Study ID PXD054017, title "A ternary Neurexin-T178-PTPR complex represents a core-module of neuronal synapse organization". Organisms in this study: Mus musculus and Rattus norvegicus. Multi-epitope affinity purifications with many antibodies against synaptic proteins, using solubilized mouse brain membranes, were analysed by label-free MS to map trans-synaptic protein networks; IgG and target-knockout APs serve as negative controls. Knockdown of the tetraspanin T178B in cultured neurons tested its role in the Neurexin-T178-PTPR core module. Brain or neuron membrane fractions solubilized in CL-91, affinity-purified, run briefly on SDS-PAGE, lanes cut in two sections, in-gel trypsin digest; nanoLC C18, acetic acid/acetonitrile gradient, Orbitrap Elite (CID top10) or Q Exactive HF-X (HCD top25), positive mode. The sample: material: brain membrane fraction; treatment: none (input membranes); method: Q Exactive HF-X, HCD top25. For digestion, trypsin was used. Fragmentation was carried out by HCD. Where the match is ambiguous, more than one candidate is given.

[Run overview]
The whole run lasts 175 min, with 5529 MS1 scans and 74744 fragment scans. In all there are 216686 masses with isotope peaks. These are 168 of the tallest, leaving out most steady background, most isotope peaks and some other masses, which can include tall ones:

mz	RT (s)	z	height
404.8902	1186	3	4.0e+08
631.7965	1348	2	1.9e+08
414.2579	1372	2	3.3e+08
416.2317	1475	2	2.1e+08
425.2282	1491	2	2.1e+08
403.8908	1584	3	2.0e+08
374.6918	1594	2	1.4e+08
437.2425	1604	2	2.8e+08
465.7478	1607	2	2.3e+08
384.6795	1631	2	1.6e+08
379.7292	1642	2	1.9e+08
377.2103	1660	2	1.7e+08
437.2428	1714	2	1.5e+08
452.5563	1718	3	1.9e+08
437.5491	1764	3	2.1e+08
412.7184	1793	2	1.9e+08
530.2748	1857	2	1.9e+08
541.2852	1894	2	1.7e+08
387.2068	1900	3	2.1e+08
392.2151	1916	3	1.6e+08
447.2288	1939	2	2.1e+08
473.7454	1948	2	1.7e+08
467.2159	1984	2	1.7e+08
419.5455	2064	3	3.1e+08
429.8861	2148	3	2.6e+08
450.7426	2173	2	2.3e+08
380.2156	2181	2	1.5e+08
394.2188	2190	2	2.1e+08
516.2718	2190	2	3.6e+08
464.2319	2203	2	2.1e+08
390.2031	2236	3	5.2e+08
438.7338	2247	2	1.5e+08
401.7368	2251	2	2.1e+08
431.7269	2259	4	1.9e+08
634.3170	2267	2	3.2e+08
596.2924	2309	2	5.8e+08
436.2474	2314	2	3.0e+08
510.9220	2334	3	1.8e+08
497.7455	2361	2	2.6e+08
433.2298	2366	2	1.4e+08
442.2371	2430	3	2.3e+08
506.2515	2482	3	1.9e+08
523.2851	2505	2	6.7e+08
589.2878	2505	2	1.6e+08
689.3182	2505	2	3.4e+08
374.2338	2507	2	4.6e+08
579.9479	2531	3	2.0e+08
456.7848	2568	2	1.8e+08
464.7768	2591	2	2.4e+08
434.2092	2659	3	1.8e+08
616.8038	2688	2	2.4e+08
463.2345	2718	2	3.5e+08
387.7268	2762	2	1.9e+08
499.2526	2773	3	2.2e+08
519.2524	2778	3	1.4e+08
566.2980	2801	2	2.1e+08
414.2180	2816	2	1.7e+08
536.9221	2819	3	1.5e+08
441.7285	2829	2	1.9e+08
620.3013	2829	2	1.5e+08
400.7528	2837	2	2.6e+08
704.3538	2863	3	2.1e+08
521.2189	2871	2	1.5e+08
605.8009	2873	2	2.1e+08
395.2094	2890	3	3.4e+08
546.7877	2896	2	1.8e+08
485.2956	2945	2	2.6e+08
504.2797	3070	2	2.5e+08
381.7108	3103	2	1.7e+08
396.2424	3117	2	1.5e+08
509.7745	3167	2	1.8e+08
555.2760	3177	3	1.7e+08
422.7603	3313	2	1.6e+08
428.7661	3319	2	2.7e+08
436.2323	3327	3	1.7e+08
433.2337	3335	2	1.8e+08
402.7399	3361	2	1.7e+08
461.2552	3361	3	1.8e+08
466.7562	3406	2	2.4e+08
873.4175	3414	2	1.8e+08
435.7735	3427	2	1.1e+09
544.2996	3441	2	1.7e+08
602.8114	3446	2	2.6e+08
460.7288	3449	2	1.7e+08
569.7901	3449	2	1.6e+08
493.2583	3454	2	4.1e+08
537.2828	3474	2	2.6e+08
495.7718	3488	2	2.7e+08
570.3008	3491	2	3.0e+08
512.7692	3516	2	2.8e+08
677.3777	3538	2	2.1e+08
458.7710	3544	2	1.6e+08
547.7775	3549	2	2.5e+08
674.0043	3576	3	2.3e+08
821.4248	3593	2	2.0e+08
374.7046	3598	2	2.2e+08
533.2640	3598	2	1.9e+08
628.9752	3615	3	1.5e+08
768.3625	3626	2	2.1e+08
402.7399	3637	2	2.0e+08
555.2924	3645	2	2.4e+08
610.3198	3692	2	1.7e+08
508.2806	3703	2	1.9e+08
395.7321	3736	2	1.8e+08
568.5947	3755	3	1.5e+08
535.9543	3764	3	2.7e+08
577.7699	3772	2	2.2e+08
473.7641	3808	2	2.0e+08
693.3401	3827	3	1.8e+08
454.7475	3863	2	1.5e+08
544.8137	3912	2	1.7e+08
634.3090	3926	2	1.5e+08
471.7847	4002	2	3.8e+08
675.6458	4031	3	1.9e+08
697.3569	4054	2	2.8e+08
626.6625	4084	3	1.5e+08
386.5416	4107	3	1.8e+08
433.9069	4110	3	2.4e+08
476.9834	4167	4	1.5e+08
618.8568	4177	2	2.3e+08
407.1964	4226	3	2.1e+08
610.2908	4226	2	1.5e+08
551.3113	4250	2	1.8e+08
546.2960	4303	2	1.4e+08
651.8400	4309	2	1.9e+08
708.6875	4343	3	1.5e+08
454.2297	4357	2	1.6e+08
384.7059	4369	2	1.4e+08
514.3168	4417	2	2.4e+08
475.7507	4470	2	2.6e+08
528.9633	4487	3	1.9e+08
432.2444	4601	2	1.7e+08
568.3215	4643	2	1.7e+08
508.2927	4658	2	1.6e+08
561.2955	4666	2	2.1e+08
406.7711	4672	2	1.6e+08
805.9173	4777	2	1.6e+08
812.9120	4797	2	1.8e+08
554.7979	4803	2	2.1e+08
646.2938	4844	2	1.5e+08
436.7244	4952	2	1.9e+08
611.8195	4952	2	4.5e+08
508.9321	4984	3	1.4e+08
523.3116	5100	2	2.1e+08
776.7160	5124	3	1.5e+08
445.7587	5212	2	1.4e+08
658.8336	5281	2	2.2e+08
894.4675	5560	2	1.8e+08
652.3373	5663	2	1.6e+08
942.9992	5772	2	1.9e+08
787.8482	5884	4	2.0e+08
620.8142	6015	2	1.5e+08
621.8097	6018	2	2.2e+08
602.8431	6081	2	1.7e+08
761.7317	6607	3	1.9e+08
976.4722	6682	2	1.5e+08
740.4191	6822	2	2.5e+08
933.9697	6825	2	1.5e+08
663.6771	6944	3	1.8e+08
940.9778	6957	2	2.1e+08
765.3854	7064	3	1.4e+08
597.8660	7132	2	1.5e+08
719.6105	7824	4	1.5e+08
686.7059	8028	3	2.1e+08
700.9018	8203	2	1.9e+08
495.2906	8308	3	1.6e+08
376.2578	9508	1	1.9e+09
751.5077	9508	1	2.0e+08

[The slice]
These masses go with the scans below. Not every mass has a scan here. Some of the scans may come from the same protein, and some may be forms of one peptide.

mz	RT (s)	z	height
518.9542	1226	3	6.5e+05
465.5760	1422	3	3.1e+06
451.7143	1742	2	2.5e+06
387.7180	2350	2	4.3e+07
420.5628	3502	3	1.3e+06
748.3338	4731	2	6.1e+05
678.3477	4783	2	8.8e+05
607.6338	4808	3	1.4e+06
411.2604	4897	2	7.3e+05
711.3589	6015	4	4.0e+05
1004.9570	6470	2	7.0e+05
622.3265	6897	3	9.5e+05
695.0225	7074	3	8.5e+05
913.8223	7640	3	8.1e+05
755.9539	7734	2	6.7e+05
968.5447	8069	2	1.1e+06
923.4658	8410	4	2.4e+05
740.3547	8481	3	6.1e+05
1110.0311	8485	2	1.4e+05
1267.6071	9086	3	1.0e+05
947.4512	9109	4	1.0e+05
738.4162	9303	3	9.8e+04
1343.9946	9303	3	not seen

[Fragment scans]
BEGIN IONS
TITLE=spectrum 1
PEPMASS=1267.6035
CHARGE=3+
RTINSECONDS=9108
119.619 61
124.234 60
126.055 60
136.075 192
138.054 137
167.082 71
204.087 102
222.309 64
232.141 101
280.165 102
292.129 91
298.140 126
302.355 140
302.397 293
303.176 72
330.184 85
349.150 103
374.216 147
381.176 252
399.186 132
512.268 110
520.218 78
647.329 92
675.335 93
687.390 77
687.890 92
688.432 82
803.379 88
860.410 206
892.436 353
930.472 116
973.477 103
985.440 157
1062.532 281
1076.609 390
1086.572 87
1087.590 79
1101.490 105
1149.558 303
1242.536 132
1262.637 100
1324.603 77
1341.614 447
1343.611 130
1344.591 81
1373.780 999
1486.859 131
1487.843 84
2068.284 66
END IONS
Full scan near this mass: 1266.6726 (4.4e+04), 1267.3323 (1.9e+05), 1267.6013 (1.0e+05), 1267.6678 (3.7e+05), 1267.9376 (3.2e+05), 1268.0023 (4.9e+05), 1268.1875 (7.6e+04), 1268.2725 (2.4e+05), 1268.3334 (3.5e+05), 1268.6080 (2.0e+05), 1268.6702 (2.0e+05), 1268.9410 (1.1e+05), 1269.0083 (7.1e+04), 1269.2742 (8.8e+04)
Best candidate: KVDEYTDTDLYTGEFLSFADDLLSGLGTSC[Propionamide]VAAGR
Confidence: low, 40%
Interpreted peaks: [(892.436, "y9"), (1149.558, "y12"), (1062.532, "y11"), (136.075, "Imm-Y"), (374.216, "y4"), (1343.611, "b11"), (232.141, "y2"), (1262.637, "y13"), (647.329, "y6"), (803.379, "y16^2"), (303.176, "y3")]

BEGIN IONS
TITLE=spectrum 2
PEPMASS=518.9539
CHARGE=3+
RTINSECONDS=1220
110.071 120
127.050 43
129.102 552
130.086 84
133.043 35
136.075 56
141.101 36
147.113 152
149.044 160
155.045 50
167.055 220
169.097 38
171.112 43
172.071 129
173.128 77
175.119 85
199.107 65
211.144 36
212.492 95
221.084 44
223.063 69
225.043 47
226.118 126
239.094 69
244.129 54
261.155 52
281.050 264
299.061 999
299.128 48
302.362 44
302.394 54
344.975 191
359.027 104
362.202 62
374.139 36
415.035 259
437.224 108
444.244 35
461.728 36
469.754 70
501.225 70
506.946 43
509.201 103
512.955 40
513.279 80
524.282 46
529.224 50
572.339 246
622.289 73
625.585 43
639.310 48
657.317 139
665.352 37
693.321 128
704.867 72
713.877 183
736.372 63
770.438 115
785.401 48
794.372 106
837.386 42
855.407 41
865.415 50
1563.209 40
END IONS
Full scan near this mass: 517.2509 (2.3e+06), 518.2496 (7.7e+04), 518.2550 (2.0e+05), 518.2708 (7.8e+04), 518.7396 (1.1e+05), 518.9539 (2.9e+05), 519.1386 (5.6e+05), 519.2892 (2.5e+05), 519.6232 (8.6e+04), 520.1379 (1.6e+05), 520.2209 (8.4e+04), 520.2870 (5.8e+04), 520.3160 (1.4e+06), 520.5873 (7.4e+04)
Best candidate: KPASGTDKPTPLTNK
Confidence: high, 99%
Interpreted peaks: [(129.102, "y1-H2O"), (572.339, "y5"), (713.877, "y14^2"), (147.113, "y1"), (657.317, "b7"), (770.438, "y7"), (130.086, "y1-NH3"), (513.279, "parent-NH3^3"), (704.867, "b14^2"), (362.202, "y3"), (244.129, "y2-NH3"), (261.155, "y2"), (529.224, "PASGTD internal"), (639.310, "b7-H2O"), (524.282, "b6-H2O"), (665.352, "y13^2")]

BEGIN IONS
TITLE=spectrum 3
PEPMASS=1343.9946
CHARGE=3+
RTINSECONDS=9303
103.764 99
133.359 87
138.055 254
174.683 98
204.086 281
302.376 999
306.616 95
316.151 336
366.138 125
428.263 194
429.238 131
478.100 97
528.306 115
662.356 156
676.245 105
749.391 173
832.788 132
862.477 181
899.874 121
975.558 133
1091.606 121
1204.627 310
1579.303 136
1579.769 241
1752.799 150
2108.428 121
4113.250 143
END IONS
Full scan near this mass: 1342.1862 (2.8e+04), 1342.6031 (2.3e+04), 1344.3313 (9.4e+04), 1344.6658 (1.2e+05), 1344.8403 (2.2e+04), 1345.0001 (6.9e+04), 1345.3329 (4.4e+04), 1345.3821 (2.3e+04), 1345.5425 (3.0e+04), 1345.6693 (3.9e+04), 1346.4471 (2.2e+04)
Best candidate: TDVLVTEDPADVREEAMLSTYFETINDLLSSFGPVR
Confidence: fairly high, 90%
Interpreted peaks: [(316.151, "b3"), (1204.627, "y11"), (428.263, "y4"), (862.477, "y8"), (749.391, "y7"), (662.356, "y6"), (1579.303, "y28^2"), (975.558, "y9"), (429.238, "b4"), (528.306, "b5")]

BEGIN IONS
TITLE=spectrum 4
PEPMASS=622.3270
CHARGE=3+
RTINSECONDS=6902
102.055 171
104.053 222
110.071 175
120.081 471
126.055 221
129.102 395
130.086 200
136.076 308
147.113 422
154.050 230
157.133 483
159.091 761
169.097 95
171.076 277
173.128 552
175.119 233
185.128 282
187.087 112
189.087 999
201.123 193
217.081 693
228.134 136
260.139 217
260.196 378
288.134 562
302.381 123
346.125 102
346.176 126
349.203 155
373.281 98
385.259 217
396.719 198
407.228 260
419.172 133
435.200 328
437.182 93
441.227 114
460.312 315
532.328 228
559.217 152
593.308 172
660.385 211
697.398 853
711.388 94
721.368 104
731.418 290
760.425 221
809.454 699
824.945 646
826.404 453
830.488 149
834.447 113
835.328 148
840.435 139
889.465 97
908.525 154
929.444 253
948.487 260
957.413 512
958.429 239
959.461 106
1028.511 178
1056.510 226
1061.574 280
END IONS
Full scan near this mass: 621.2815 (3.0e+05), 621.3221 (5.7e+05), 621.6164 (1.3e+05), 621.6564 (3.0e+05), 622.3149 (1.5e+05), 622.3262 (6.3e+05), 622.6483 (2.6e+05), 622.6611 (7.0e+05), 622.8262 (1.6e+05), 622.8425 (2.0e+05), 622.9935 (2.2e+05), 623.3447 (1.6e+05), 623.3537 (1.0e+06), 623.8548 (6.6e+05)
Best candidate: SEEVRPAGMVWYSILK
Confidence: high, 99%
Interpreted peaks: [(189.087, "a2"), (159.091, "Imm-W"), (809.454, "y6"), (217.081, "b2"), (824.945, "y14^2"), (288.134, "GMV internal"), (173.128, "SI-CO internal"), (826.404, "b8"), (147.113, "y1"), (129.102, "y1-H2O"), (260.196, "y2"), (460.312, "y4"), (136.076, "Imm-Y"), (1056.510, "b10"), (104.053, "Imm-M"), (760.425, "y13^2"), (130.086, "y1-NH3"), (396.719, "y6-NH3^2"), (201.123, "SI internal"), (1028.511, "a10"), (593.308, "y15^3"), (102.055, "Imm-E"), (908.525, "y7"), (419.172, "WYS-H2O internal"), (346.125, "b3"), (373.281, "y3"), (889.465, "y15^2"), (169.097, "PA internal"), (437.182, "WYS internal")]

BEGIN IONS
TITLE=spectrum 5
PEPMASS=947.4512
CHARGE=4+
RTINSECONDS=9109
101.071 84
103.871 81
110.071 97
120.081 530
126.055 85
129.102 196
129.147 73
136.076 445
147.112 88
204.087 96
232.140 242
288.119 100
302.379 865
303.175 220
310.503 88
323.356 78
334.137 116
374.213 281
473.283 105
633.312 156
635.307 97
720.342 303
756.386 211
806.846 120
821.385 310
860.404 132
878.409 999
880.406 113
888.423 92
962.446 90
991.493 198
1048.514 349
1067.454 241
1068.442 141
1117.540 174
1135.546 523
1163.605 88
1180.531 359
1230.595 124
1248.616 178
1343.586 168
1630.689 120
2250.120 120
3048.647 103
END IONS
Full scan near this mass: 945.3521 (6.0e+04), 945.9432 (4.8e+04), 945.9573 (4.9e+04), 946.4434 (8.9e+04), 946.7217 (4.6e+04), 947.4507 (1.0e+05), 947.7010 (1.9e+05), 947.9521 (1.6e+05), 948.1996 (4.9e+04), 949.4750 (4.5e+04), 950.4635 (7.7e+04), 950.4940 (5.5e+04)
Best candidate: KVDEYTDTDLYTGEFLSFADDLLSGLGTSC[Carbamidomethyl]VAAGR
Confidence: high, 99%
Interpreted peaks: [(878.409, "y9"), (120.081, "Imm-F"), (1135.546, "y12"), (136.076, "Imm-Y"), (1180.531, "b10"), (1048.514, "y11"), (821.385, "y8"), (720.342, "y7"), (374.213, "y4"), (232.140, "y2"), (1067.454, "b9"), (303.175, "y3"), (991.493, "y10"), (1248.616, "y13"), (1117.540, "y12-H2O"), (1343.586, "b11"), (633.312, "y6"), (1068.442, "b9+i"), (860.404, "y9-H2O"), (1630.689, "b14"), (806.846, "b14-H2O^2"), (334.137, "GEF internal"), (473.283, "y5"), (288.119, "TGE internal"), (635.307, "b5")]

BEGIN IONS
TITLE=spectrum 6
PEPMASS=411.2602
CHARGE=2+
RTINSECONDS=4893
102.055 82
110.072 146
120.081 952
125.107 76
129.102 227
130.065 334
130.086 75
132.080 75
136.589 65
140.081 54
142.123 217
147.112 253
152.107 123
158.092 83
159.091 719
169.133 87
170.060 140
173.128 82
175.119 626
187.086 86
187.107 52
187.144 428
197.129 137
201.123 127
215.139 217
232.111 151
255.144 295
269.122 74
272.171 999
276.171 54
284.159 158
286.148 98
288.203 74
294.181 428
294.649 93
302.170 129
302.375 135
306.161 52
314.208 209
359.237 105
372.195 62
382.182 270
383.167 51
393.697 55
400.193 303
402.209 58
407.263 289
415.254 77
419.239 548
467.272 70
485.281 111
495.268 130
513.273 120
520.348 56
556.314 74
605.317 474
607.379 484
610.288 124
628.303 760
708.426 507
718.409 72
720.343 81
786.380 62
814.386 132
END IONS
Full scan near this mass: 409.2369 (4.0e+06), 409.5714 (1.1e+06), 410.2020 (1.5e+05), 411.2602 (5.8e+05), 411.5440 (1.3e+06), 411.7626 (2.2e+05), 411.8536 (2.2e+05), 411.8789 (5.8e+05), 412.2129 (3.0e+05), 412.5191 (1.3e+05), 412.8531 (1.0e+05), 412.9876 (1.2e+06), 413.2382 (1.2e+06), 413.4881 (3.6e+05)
Best candidate: LTSILFK
Confidence: fairly high, 95%
Interpreted peaks: [(120.081, "Imm-F"), (708.426, "y6"), (607.379, "y5"), (187.144, "a2"), (294.181, "y2"), (407.263, "y3"), (147.112, "y1"), (129.102, "y1-H2O"), (215.139, "b2"), (314.208, "SIL internal"), (284.159, "b3-H2O"), (197.129, "b2-H2O"), (302.170, "b3"), (415.254, "b4"), (130.086, "y1-NH3"), (520.348, "y4"), (276.171, "y2-H2O")]

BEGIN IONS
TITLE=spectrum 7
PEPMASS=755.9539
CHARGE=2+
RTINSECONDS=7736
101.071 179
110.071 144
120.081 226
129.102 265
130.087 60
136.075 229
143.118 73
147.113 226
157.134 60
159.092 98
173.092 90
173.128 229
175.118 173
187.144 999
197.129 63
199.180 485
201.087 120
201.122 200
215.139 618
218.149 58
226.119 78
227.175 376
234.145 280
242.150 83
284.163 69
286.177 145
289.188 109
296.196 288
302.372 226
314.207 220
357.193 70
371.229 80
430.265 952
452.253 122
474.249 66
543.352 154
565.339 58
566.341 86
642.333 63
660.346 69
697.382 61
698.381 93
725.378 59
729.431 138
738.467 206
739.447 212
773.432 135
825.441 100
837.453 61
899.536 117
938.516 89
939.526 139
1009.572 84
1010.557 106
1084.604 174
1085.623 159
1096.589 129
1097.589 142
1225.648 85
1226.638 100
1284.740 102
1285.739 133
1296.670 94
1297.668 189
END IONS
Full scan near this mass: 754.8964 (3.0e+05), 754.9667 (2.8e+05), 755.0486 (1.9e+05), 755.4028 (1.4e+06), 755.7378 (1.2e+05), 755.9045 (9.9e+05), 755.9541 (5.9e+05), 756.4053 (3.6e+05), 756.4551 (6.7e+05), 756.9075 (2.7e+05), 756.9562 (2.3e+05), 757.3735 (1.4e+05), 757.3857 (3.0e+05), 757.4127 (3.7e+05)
Best candidate: ILSLGQGLWLPVSK
Confidence: high, 99%
Interpreted peaks: [(430.265, "y4"), (199.180, "a2"), (227.175, "b2"), (296.196, "b3-H2O"), (234.145, "y2"), (129.102, "y1-H2O"), (147.113, "y1"), (314.207, "b3"), (101.071, "Imm-Q"), (1084.604, "y10"), (1085.623, "y10+i"), (543.352, "y5"), (729.431, "y6"), (1285.739, "y12+i"), (899.536, "y8"), (1010.557, "y9-NH3"), (1284.740, "y12"), (159.092, "Imm-W"), (1009.572, "y9-H2O"), (371.229, "LSLG internal"), (357.193, "GLW internal"), (284.163, "PVS internal"), (130.087, "y1-NH3")]
Further peaks fit a co-eluting peptide: TLAESALQMLYAAK [z=2] - b2 215.139, y2 218.149, b3 286.177, y3 289.188, y4 452.253, y5 565.339

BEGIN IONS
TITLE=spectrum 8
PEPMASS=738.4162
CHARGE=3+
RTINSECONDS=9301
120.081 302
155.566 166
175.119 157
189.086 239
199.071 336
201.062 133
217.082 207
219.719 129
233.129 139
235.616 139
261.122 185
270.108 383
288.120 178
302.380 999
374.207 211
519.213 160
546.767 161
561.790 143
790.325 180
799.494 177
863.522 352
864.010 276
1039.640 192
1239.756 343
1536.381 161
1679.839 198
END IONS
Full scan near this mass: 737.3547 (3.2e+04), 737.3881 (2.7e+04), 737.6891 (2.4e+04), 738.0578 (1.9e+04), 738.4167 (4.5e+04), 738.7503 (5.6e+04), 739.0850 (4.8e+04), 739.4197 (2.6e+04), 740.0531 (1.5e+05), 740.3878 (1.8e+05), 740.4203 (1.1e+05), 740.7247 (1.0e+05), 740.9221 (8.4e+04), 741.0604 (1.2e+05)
Best candidate: DTAAEPYLLSILQHFLLIR
Confidence: fairly high, 90%
Interpreted peaks: [(270.108, "b3-H2O"), (863.522, "y14^2"), (1239.756, "y10"), (199.071, "b2-H2O"), (120.081, "Imm-F"), (864.010, "y14^2+i"), (189.086, "a2"), (374.207, "PYL internal"), (217.082, "b2"), (1039.640, "y8"), (261.122, "PY internal"), (288.120, "b3"), (175.119, "y1"), (233.129, "PY-CO internal")]

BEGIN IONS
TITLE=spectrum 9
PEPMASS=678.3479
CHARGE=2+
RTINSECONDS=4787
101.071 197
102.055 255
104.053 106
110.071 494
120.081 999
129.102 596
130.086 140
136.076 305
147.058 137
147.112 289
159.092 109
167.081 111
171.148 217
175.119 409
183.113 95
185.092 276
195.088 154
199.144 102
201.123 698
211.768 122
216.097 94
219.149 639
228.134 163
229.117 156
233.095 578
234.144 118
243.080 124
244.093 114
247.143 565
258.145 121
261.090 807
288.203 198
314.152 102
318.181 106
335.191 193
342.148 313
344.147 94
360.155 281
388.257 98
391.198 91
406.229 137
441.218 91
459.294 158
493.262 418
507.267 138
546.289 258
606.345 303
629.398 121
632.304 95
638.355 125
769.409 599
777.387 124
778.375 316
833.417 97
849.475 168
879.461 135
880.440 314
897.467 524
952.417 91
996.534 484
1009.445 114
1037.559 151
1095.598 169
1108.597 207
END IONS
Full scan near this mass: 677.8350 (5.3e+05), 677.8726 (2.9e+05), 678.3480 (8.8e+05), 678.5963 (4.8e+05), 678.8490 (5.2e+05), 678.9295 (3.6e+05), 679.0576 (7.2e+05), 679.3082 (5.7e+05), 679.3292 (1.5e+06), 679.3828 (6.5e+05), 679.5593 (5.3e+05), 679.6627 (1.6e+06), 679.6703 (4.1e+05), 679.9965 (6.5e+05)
Best candidate: EMVVQYISATSK
Confidence: high, 99%
Interpreted peaks: [(261.090, "b2"), (201.123, "IS internal"), (769.409, "y7"), (129.102, "y1-H2O"), (233.095, "a2"), (897.467, "y8"), (996.534, "y9"), (493.262, "y5"), (880.440, "y8-NH3"), (342.148, "b3-H2O"), (136.076, "Imm-Y"), (606.345, "y6"), (147.112, "y1"), (360.155, "b3"), (102.055, "a1"), (171.148, "VV-CO internal"), (101.071, "Imm-Q"), (335.191, "y3"), (1095.598, "y10"), (228.134, "VQ internal"), (130.086, "y1-NH3"), (406.229, "y4"), (879.461, "y8-H2O"), (243.080, "b2-H2O"), (234.144, "y2"), (104.053, "Imm-M"), (199.144, "VV internal"), (183.113, "IS-H2O internal"), (441.218, "b4-H2O"), (391.198, "VQY internal")]

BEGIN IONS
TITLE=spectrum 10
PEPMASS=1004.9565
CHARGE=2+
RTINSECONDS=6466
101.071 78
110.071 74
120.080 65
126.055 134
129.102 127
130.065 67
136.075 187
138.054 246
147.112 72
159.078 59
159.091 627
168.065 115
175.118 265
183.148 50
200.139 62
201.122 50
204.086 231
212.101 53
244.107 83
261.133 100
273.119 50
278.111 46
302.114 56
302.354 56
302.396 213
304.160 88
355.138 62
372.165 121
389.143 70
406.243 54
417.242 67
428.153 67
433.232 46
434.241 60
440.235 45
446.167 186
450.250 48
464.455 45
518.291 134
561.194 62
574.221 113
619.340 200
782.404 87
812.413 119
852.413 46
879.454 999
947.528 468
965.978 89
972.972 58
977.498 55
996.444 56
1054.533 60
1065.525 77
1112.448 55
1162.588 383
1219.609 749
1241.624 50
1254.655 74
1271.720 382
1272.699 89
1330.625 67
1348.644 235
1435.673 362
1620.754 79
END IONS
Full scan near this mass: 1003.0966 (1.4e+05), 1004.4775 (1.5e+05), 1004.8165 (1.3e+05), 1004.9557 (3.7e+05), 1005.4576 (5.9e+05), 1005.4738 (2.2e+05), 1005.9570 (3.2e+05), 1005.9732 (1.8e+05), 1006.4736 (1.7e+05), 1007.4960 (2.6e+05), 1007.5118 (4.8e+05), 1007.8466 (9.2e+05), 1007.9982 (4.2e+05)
Best candidate: SDWGQSEGPWPYTTLER
Confidence: high, 99%
Interpreted peaks: [(879.454, "y7"), (1219.609, "y10"), (159.091, "Imm-W"), (1162.588, "y9"), (1435.673, "y12"), (175.118, "y1"), (1348.644, "y11"), (619.340, "y5"), (136.075, "Imm-Y"), (446.167, "b4"), (518.291, "y4"), (372.165, "WGQ internal"), (574.221, "b5"), (304.160, "y2"), (782.404, "y6"), (244.107, "WG internal"), (1620.754, "y14"), (101.071, "Imm-Q"), (1065.525, "y8"), (389.143, "b3"), (417.242, "y3"), (428.153, "b4-H2O"), (1330.625, "y11-H2O"), (302.114, "DW internal"), (996.444, "parent-NH3^2"), (1112.448, "b10-H2O"), (273.119, "GQS internal")]

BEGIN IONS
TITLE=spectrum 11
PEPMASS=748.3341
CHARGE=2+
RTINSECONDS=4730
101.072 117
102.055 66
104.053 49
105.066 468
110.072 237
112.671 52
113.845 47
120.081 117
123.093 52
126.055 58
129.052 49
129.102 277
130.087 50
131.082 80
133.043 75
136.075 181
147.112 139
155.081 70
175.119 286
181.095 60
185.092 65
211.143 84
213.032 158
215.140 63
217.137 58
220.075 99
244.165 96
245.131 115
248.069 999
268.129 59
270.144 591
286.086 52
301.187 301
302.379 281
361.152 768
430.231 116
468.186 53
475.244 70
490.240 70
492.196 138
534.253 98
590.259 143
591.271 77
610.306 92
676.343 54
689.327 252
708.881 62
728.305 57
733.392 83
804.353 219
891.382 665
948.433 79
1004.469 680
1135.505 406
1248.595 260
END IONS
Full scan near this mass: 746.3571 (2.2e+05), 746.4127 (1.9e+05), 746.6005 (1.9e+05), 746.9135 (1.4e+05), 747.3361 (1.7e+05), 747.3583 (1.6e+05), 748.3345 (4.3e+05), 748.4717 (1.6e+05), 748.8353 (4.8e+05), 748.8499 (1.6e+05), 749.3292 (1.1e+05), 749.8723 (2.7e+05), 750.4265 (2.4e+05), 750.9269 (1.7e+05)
Best candidate: SC[Carbamidomethyl]LMLSDVC[Carbamidomethyl]EGPK
Confidence: high, 99%
Interpreted peaks: [(248.069, "b2"), (361.152, "b3"), (1004.469, "y9"), (891.382, "y8"), (1135.505, "y10"), (301.187, "y3"), (129.102, "y1-H2O"), (1248.595, "y11"), (689.327, "y6"), (804.353, "y7"), (590.259, "y5"), (147.112, "y1"), (492.196, "b4"), (430.231, "y4"), (245.131, "LM internal"), (220.075, "a2"), (244.165, "y2"), (591.271, "y5+i"), (133.043, "Imm-C(cam)"), (155.081, "GP internal"), (102.055, "Imm-E"), (217.137, "LM-CO internal"), (130.087, "y1-NH3"), (104.053, "Imm-M")]

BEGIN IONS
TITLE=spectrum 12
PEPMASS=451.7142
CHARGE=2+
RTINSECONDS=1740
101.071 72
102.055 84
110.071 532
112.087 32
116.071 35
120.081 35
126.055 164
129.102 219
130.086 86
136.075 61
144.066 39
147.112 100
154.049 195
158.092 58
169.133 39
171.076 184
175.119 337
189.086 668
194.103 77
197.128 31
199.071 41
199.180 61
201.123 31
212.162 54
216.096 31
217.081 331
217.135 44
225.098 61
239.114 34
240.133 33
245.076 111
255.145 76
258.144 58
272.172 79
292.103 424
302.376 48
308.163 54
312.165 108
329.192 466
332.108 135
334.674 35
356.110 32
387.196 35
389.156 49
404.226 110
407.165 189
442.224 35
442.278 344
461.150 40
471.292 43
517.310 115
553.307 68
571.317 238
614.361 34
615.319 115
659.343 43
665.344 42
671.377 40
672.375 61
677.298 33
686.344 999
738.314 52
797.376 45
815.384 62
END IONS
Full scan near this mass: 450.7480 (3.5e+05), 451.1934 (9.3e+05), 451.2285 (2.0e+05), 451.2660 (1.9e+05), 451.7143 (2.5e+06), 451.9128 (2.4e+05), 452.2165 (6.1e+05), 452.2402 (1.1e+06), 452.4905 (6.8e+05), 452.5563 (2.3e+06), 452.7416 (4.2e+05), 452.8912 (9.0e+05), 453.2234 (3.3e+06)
Best candidate: SEDELGPR
Confidence: high, 99%
Interpreted peaks: [(686.344, "y6"), (189.086, "a2"), (329.192, "y3"), (442.278, "y4"), (175.119, "y1"), (217.081, "b2"), (571.317, "y5"), (332.108, "b3"), (245.076, "ED internal"), (312.165, "y3-NH3"), (102.055, "Imm-E"), (272.172, "y2"), (255.145, "y2-NH3"), (553.307, "y5-H2O"), (815.384, "y7"), (158.092, "y1-NH3"), (797.376, "y7-H2O"), (199.071, "b2-H2O"), (461.150, "b4"), (334.674, "y6-H2O^2"), (112.087, "Imm-R-NH3")]

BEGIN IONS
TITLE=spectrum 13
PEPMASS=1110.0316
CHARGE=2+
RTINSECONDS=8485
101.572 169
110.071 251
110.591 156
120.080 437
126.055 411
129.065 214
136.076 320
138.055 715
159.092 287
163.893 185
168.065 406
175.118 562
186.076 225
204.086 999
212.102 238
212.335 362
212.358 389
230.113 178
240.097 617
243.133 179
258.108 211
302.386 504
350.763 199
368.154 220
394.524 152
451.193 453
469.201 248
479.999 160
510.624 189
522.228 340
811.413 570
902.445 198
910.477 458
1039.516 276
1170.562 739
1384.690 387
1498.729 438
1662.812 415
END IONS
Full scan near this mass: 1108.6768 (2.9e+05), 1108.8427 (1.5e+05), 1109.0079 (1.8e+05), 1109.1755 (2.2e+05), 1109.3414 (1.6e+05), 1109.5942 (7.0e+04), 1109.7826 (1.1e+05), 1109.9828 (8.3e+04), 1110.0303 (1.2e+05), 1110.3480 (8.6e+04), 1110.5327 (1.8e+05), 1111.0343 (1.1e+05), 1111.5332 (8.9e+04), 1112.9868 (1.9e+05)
Best candidate: EQQTAYNTLMEVSASMLFR
Confidence: fairly high, 90%
Interpreted peaks: [(1170.562, "y10"), (240.097, "b2-H2O"), (811.413, "y7"), (175.118, "y1"), (910.477, "y8"), (1498.729, "y13"), (120.080, "Imm-F"), (1384.690, "y12"), (136.076, "Imm-Y"), (1039.516, "y9"), (469.201, "b4-H2O"), (368.154, "b3-H2O"), (258.108, "b2"), (230.113, "a2")]

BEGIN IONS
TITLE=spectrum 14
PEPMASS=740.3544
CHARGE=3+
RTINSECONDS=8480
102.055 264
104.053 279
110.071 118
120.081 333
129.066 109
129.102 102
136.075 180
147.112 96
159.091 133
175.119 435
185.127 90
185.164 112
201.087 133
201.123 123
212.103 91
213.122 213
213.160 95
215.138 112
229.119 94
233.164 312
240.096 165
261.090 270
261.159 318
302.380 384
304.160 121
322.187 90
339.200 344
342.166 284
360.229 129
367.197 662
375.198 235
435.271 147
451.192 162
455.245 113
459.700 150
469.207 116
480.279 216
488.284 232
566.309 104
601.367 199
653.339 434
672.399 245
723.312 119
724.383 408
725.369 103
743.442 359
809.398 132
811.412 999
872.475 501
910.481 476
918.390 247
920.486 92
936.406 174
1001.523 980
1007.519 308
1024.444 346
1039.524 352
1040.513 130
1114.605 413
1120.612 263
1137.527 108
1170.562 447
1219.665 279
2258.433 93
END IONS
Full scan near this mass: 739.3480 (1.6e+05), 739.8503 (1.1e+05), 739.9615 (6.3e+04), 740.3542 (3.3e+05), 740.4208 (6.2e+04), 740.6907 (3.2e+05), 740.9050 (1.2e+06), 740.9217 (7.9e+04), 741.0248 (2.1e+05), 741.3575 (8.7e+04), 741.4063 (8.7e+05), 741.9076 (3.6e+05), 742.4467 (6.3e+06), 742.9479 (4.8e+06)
The same neutral mass as scan 13, in a different charge state and at about the same time. Recurring here: that scan's y1, y7, y8, y9 and y10.
Best candidate: EQQTAYNTLMEVSASMLFR
Confidence: high, 99%
Interpreted peaks: [(811.412, "y7"), (910.481, "y8"), (1170.562, "y10"), (175.119, "y1"), (653.339, "y5"), (724.383, "y6"), (1039.524, "y9"), (120.081, "Imm-F"), (104.053, "Imm-M"), (102.055, "a1"), (918.390, "b8-H2O"), (136.075, "Imm-Y"), (936.406, "b8"), (240.096, "b2-H2O"), (435.271, "y3"), (1040.513, "y9+i"), (469.207, "b4-H2O"), (566.309, "y4"), (322.187, "y2")]

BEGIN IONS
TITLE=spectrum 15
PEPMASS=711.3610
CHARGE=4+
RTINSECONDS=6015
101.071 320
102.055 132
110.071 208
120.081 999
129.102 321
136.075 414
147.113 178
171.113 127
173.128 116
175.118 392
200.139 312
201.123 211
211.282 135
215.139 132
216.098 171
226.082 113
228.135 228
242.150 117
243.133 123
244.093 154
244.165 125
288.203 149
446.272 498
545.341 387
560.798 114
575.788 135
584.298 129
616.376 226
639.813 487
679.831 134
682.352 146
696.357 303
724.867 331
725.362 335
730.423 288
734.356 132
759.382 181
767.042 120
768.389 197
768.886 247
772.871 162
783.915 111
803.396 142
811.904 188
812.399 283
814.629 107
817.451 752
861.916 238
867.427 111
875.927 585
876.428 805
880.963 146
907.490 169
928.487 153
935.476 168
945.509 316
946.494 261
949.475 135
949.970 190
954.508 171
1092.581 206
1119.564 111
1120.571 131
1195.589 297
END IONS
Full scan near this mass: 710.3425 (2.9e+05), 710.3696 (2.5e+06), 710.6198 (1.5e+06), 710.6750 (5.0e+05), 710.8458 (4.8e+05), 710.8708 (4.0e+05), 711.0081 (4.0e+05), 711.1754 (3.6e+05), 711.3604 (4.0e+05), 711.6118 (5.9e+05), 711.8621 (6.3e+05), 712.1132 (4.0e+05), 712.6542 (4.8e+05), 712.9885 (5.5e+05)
Best candidate: REDRPVSFYQLGSSQFQSNAVSLAR
Confidence: high, 99%
Interpreted peaks: [(120.081, "Imm-F"), (876.428, "b15^2+i"), (817.451, "y8"), (875.927, "b15^2"), (446.272, "y4"), (639.813, "b10^2"), (136.075, "Imm-Y"), (175.118, "y1"), (545.341, "y5"), (725.362, "b12^2+i"), (724.867, "b12^2"), (101.071, "Imm-Q"), (945.509, "y9"), (696.357, "b11^2"), (730.423, "y7"), (812.399, "b14^2+i"), (768.886, "b13^2+i"), (616.376, "y6"), (201.123, "SL internal"), (1092.581, "y10"), (768.389, "b13^2"), (949.970, "b16^2+i"), (811.904, "b14^2"), (759.382, "b13-H2O^2"), (216.098, "SQ internal"), (928.487, "y17^2"), (803.396, "b14-NH3^2"), (949.475, "b16^2"), (575.788, "b9^2"), (102.055, "Imm-E"), (584.298, "b15^3"), (171.113, "LG internal"), (242.150, "QL internal"), (173.128, "SL-CO internal"), (867.427, "b15-NH3^2")]

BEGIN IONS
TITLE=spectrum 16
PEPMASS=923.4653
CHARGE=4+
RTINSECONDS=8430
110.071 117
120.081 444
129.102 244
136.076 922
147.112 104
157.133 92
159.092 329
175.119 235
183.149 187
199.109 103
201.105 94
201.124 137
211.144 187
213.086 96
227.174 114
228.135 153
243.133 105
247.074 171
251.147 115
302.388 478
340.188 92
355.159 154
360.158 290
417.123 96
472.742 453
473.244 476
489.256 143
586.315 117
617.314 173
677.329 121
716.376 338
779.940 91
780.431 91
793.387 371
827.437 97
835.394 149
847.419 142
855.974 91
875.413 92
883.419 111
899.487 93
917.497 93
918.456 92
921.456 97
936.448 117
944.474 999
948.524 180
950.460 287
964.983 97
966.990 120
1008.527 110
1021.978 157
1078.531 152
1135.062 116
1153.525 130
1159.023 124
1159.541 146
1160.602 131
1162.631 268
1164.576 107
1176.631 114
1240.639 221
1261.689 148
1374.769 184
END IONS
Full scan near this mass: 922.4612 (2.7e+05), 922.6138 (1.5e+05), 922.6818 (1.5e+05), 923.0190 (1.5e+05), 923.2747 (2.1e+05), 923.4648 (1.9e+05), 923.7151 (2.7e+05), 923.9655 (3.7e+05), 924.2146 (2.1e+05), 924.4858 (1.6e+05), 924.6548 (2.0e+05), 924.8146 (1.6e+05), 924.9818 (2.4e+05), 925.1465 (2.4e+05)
Best candidate: GVLSEPLPDLQLLTGDIRYDEAMGYPMVQQWR
Confidence: fairly high, 90%
Interpreted peaks: [(944.474, "y7"), (136.076, "Imm-Y"), (473.244, "y7^2+i"), (472.742, "y7^2"), (716.376, "y5"), (159.092, "Imm-W"), (129.102, "a2"), (175.119, "y1"), (617.314, "y4"), (1021.978, "y16^2"), (489.256, "y3"), (847.419, "y6"), (340.188, "EPL internal")]

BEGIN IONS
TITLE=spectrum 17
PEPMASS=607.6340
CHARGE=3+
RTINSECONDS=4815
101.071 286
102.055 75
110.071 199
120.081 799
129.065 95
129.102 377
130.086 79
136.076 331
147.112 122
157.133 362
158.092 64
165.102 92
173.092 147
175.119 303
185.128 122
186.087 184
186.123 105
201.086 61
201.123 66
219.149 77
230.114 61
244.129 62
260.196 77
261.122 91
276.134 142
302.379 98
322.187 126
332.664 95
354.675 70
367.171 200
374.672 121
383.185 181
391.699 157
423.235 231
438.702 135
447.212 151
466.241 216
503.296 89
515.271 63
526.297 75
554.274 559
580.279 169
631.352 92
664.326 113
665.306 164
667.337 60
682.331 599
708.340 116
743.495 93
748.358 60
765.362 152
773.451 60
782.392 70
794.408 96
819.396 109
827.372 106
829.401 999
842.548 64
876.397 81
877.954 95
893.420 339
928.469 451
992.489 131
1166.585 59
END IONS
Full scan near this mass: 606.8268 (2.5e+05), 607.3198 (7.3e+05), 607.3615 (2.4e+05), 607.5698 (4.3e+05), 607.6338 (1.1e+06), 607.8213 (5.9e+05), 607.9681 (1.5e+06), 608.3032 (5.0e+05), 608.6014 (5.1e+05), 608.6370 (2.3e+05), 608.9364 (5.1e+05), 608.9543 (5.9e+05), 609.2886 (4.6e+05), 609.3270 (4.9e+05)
Best candidate: TQHVNQGQVFQMTFR
Confidence: high, 99%
Interpreted peaks: [(829.401, "y6"), (120.081, "Imm-F"), (682.331, "y5"), (554.274, "y4"), (928.469, "y7"), (893.420, "b8"), (175.119, "y1"), (101.071, "Imm-Q"), (423.235, "y3"), (466.241, "b4"), (367.171, "b3"), (110.071, "Imm-H"), (186.087, "QG internal"), (383.185, "b7^2"), (580.279, "b5"), (665.306, "y5-NH3"), (765.362, "b7"), (447.212, "b8^2"), (276.134, "FQ internal"), (438.702, "b8-NH3^2"), (992.489, "b9"), (322.187, "y2"), (374.672, "b7-NH3^2"), (708.340, "b6"), (664.326, "y5-H2O"), (332.664, "y5-H2O^2"), (876.397, "b8-NH3"), (354.675, "b6^2"), (158.092, "y1-NH3"), (230.114, "b2")]

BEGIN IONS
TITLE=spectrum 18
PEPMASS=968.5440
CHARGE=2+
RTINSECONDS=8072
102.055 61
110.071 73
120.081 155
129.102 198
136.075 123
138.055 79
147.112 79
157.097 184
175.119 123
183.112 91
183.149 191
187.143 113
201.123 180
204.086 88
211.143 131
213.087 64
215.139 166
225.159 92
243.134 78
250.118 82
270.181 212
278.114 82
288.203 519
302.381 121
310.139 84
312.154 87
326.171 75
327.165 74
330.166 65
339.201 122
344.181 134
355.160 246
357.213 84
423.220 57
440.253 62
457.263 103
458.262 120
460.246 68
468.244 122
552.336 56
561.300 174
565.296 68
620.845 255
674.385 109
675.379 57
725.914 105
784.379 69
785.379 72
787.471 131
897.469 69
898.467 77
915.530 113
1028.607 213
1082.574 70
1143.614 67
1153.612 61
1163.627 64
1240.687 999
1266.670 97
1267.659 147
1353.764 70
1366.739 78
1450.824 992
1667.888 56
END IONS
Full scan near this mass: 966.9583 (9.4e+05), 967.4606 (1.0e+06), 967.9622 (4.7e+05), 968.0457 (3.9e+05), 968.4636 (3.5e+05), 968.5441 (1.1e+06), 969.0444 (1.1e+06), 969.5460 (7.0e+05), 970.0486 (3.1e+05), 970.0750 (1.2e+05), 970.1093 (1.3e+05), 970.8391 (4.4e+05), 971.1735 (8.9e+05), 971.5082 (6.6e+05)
Best candidate: GVLSEPLPDLQLLTGDIR
Confidence: high, 99%
Interpreted peaks: [(1240.687, "y11"), (1450.824, "y13"), (288.203, "y2"), (620.845, "y11^2"), (1028.607, "y9"), (270.181, "b3"), (129.102, "a2"), (183.149, "PL-CO internal"), (157.097, "b2"), (201.123, "LS internal"), (561.300, "y5"), (215.139, "LT internal"), (211.143, "PL internal"), (787.471, "y7"), (175.119, "y1"), (339.201, "b4-H2O"), (468.244, "b5-H2O"), (915.530, "y8"), (187.143, "LT-CO internal"), (674.385, "y6"), (725.914, "y13^2"), (183.112, "LS-H2O internal"), (312.154, "LSE-H2O internal"), (357.213, "b4"), (326.171, "LPD internal"), (1353.764, "y12"), (460.246, "y4"), (565.296, "b6-H2O"), (330.166, "LSE internal"), (213.087, "PD internal"), (102.055, "Imm-E"), (675.379, "y6+i"), (423.220, "PLPD internal")]

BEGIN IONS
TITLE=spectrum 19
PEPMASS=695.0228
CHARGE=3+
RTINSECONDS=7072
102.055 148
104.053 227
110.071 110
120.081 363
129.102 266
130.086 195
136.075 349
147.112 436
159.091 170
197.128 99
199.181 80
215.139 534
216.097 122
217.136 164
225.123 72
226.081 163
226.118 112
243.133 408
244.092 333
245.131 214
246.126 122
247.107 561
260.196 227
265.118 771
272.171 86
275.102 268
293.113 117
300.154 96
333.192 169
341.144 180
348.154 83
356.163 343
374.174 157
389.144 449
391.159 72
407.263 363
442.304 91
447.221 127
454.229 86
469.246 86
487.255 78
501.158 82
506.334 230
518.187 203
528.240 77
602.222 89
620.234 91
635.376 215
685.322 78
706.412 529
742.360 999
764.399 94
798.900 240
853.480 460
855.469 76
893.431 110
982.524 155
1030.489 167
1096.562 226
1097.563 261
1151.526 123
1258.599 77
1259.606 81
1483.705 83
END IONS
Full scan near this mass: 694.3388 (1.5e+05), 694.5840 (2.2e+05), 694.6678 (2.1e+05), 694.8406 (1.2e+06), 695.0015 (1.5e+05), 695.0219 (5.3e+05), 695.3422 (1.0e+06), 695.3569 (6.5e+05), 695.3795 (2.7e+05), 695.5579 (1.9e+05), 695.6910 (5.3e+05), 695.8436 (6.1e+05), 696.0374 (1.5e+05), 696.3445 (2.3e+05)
Best candidate: ELMLLPQDLHESSSGLWK
Confidence: high, 99%
Interpreted peaks: [(742.360, "y13^2"), (215.139, "a2"), (147.112, "y1"), (243.133, "b2"), (356.163, "b3-H2O"), (129.102, "y1-H2O"), (798.900, "y14^2"), (104.053, "Imm-M"), (130.086, "y1-NH3"), (341.144, "PQD internal"), (159.091, "Imm-W"), (333.192, "y2"), (1030.489, "y9"), (374.174, "b3"), (102.055, "a1"), (447.221, "y8^2"), (110.071, "Imm-H"), (893.431, "y8"), (764.399, "y7"), (469.246, "b4-H2O"), (454.229, "LPQD internal"), (1483.705, "y13"), (1259.606, "y11+i"), (487.255, "b4"), (685.322, "y12-NH3^2"), (1258.599, "y11"), (225.123, "b2-H2O")]
Further peaks fit a co-eluting peptide: EYNEFAEVFLK [z=2] - y2 260.196, b2 293.113, y3 407.263, y4 506.334, y5 635.376, y6 706.412, y7 853.480, y8 982.524, y9 1096.562

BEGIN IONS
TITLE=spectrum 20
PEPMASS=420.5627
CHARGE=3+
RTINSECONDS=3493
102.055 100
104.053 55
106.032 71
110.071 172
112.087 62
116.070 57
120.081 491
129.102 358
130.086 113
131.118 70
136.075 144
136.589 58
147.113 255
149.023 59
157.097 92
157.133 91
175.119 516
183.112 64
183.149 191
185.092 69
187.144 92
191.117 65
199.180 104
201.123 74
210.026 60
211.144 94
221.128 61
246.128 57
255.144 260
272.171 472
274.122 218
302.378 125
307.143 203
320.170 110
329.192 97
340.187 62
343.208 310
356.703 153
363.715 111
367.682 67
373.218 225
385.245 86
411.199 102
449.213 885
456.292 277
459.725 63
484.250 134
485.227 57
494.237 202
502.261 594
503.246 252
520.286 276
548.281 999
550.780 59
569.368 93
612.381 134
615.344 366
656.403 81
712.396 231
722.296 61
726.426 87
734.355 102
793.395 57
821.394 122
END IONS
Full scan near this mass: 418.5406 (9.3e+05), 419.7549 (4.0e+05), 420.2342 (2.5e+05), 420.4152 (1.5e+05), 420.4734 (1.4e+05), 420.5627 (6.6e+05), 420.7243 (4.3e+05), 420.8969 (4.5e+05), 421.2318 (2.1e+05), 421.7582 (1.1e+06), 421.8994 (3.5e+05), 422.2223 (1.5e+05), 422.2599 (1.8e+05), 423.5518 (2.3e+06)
Best candidate: RYEVPLETPR
Confidence: high, 98%
Interpreted peaks: [(548.281, "b4"), (449.213, "b3"), (502.261, "y4"), (175.119, "y1"), (272.171, "y2"), (615.344, "y5"), (520.286, "a4"), (255.144, "y2-NH3"), (712.396, "y6"), (373.218, "y3"), (183.149, "PL-CO internal"), (356.703, "y6^2"), (136.075, "Imm-Y"), (484.250, "y4-H2O"), (320.170, "b2"), (102.055, "Imm-E"), (211.144, "PL internal"), (340.187, "PLE internal"), (112.087, "Imm-R-NH3"), (136.589, "y2^2")]

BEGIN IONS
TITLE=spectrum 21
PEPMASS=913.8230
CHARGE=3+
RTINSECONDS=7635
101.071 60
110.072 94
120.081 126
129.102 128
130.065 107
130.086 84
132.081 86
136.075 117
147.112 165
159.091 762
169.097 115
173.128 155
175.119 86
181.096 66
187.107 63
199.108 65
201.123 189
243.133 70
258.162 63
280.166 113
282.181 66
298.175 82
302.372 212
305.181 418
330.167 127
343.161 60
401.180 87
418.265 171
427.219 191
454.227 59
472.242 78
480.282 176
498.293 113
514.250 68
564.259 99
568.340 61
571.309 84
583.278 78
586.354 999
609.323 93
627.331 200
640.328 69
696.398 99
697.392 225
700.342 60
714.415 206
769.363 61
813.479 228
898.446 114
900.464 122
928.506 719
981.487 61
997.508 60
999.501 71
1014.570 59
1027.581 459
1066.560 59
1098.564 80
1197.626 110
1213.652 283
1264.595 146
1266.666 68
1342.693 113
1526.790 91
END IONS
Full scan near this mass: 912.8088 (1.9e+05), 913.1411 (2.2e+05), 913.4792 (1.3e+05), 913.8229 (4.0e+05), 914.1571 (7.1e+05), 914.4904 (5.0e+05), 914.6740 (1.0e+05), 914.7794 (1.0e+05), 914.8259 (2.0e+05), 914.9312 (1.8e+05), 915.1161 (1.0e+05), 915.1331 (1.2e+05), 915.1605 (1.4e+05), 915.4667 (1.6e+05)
Best candidate: LSPTVEPSSTVVSLEWVDVQPAIGTK
Confidence: high, 99%
Interpreted peaks: [(586.354, "y6"), (159.091, "Imm-W"), (928.506, "y9"), (1027.581, "y10"), (305.181, "y3"), (1213.652, "y11"), (813.479, "y8"), (697.392, "y7-NH3"), (714.415, "y7"), (627.331, "b6"), (427.219, "PTVE internal"), (201.123, "b2"), (480.282, "b5-H2O"), (418.265, "y4"), (147.112, "y1"), (173.128, "a2"), (129.102, "y1-H2O"), (330.167, "TVE internal"), (169.097, "PA internal"), (898.446, "b9"), (1342.693, "y12"), (498.293, "b5"), (280.166, "b3-H2O"), (1197.626, "b12"), (696.398, "y7-H2O"), (609.323, "b6-H2O"), (1526.790, "b15"), (401.180, "WVD internal"), (571.309, "PSSTVV internal"), (130.086, "y1-NH3"), (298.175, "b3"), (1098.564, "b11"), (472.242, "PSSTV internal"), (999.501, "b10"), (243.133, "LE internal"), (1266.666, "b13-H2O"), (181.096, "PT-H2O internal"), (282.181, "PAI internal"), (199.108, "PT internal"), (187.107, "VS internal"), (981.487, "b10-H2O"), (568.340, "y6-H2O"), (101.071, "Imm-Q"), (343.161, "DVQ internal")]

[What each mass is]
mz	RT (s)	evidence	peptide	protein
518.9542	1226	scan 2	KPASGTDKPTPLTNK	Asap2
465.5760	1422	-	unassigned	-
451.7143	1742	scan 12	SEDELGPR	Astn2
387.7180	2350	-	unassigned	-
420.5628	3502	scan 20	RYEVPLETPR	Gaa
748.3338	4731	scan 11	SC[Carbamidomethyl]LMLSDVC[Carbamidomethyl]EGPK	Astn2
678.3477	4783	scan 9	EMVVQYISATSK	Diaph2
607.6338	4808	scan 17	TQHVNQGQVFQMTFR	Astn2
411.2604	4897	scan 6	LTSILFK	Diaph2
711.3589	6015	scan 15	REDRPVSFYQLGSSQFQSNAVSLAR	Asap2
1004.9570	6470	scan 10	SDWGQSEGPWPYTTLER	Astn2
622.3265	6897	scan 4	SEEVRPAGMVWYSILK	Astn2
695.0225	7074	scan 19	ELMLLPQDLHESSSGLWK	Gaa
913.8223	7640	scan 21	LSPTVEPSSTVVSLEWVDVQPAIGTK	Astn2
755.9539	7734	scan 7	ILSLGQGLWLPVSK	a variant or close relative of Astn2
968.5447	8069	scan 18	GVLSEPLPDLQLLTGDIR	Astn2
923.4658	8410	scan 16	GVLSEPLPDLQLLTGDIRYDEAMGYPMVQQWR	Astn2
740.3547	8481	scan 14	EQQTAYNTLMEVSASMLFR	Astn2
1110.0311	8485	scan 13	EQQTAYNTLMEVSASMLFR	Astn2
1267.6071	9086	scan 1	KVDEYTDTDLYTGEFLSFADDLLSGLGTSC[Propionamide]VAAGR (only a guess)	Astn2, if the peptide is right
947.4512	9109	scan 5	KVDEYTDTDLYTGEFLSFADDLLSGLGTSC[Carbamidomethyl]VAAGR	Astn2
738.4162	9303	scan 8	DTAAEPYLLSILQHFLLIR	Diaph2
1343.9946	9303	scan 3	TDVLVTEDPADVREEAMLSTYFETINDLLSSFGPVR	Astn2

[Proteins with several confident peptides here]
- Scans 2 and 15: 2 peptides of Arf-GAP with SH3 domain, ANK repeat and PH domain-containing protein 2 (Asap2, Q7SIG6). These scans cover residues 719-743 and 849-863 of its 958 residues.
- Scans 3, 4, 5, 7, 10, 11, 12, 13, 14, 16, 17, 18 and 21: 12 peptides of Astrotactin-2 (Astn2, Q80Z10) or of its close relatives. Scan 1 may belong here too.
- Scans 6, 8 and 9: 3 peptides of Protein diaphanous homolog 2 (Diaph2, O70566). These scans cover residues 129-140, 417-435 and 791-797 of its 1098 residues.
- Scans 19 and 20: 2 peptides of Lysosomal alpha-glucosidase (Gaa, P70699). These scans cover residues 34-51 and 190-199 of its 953 residues.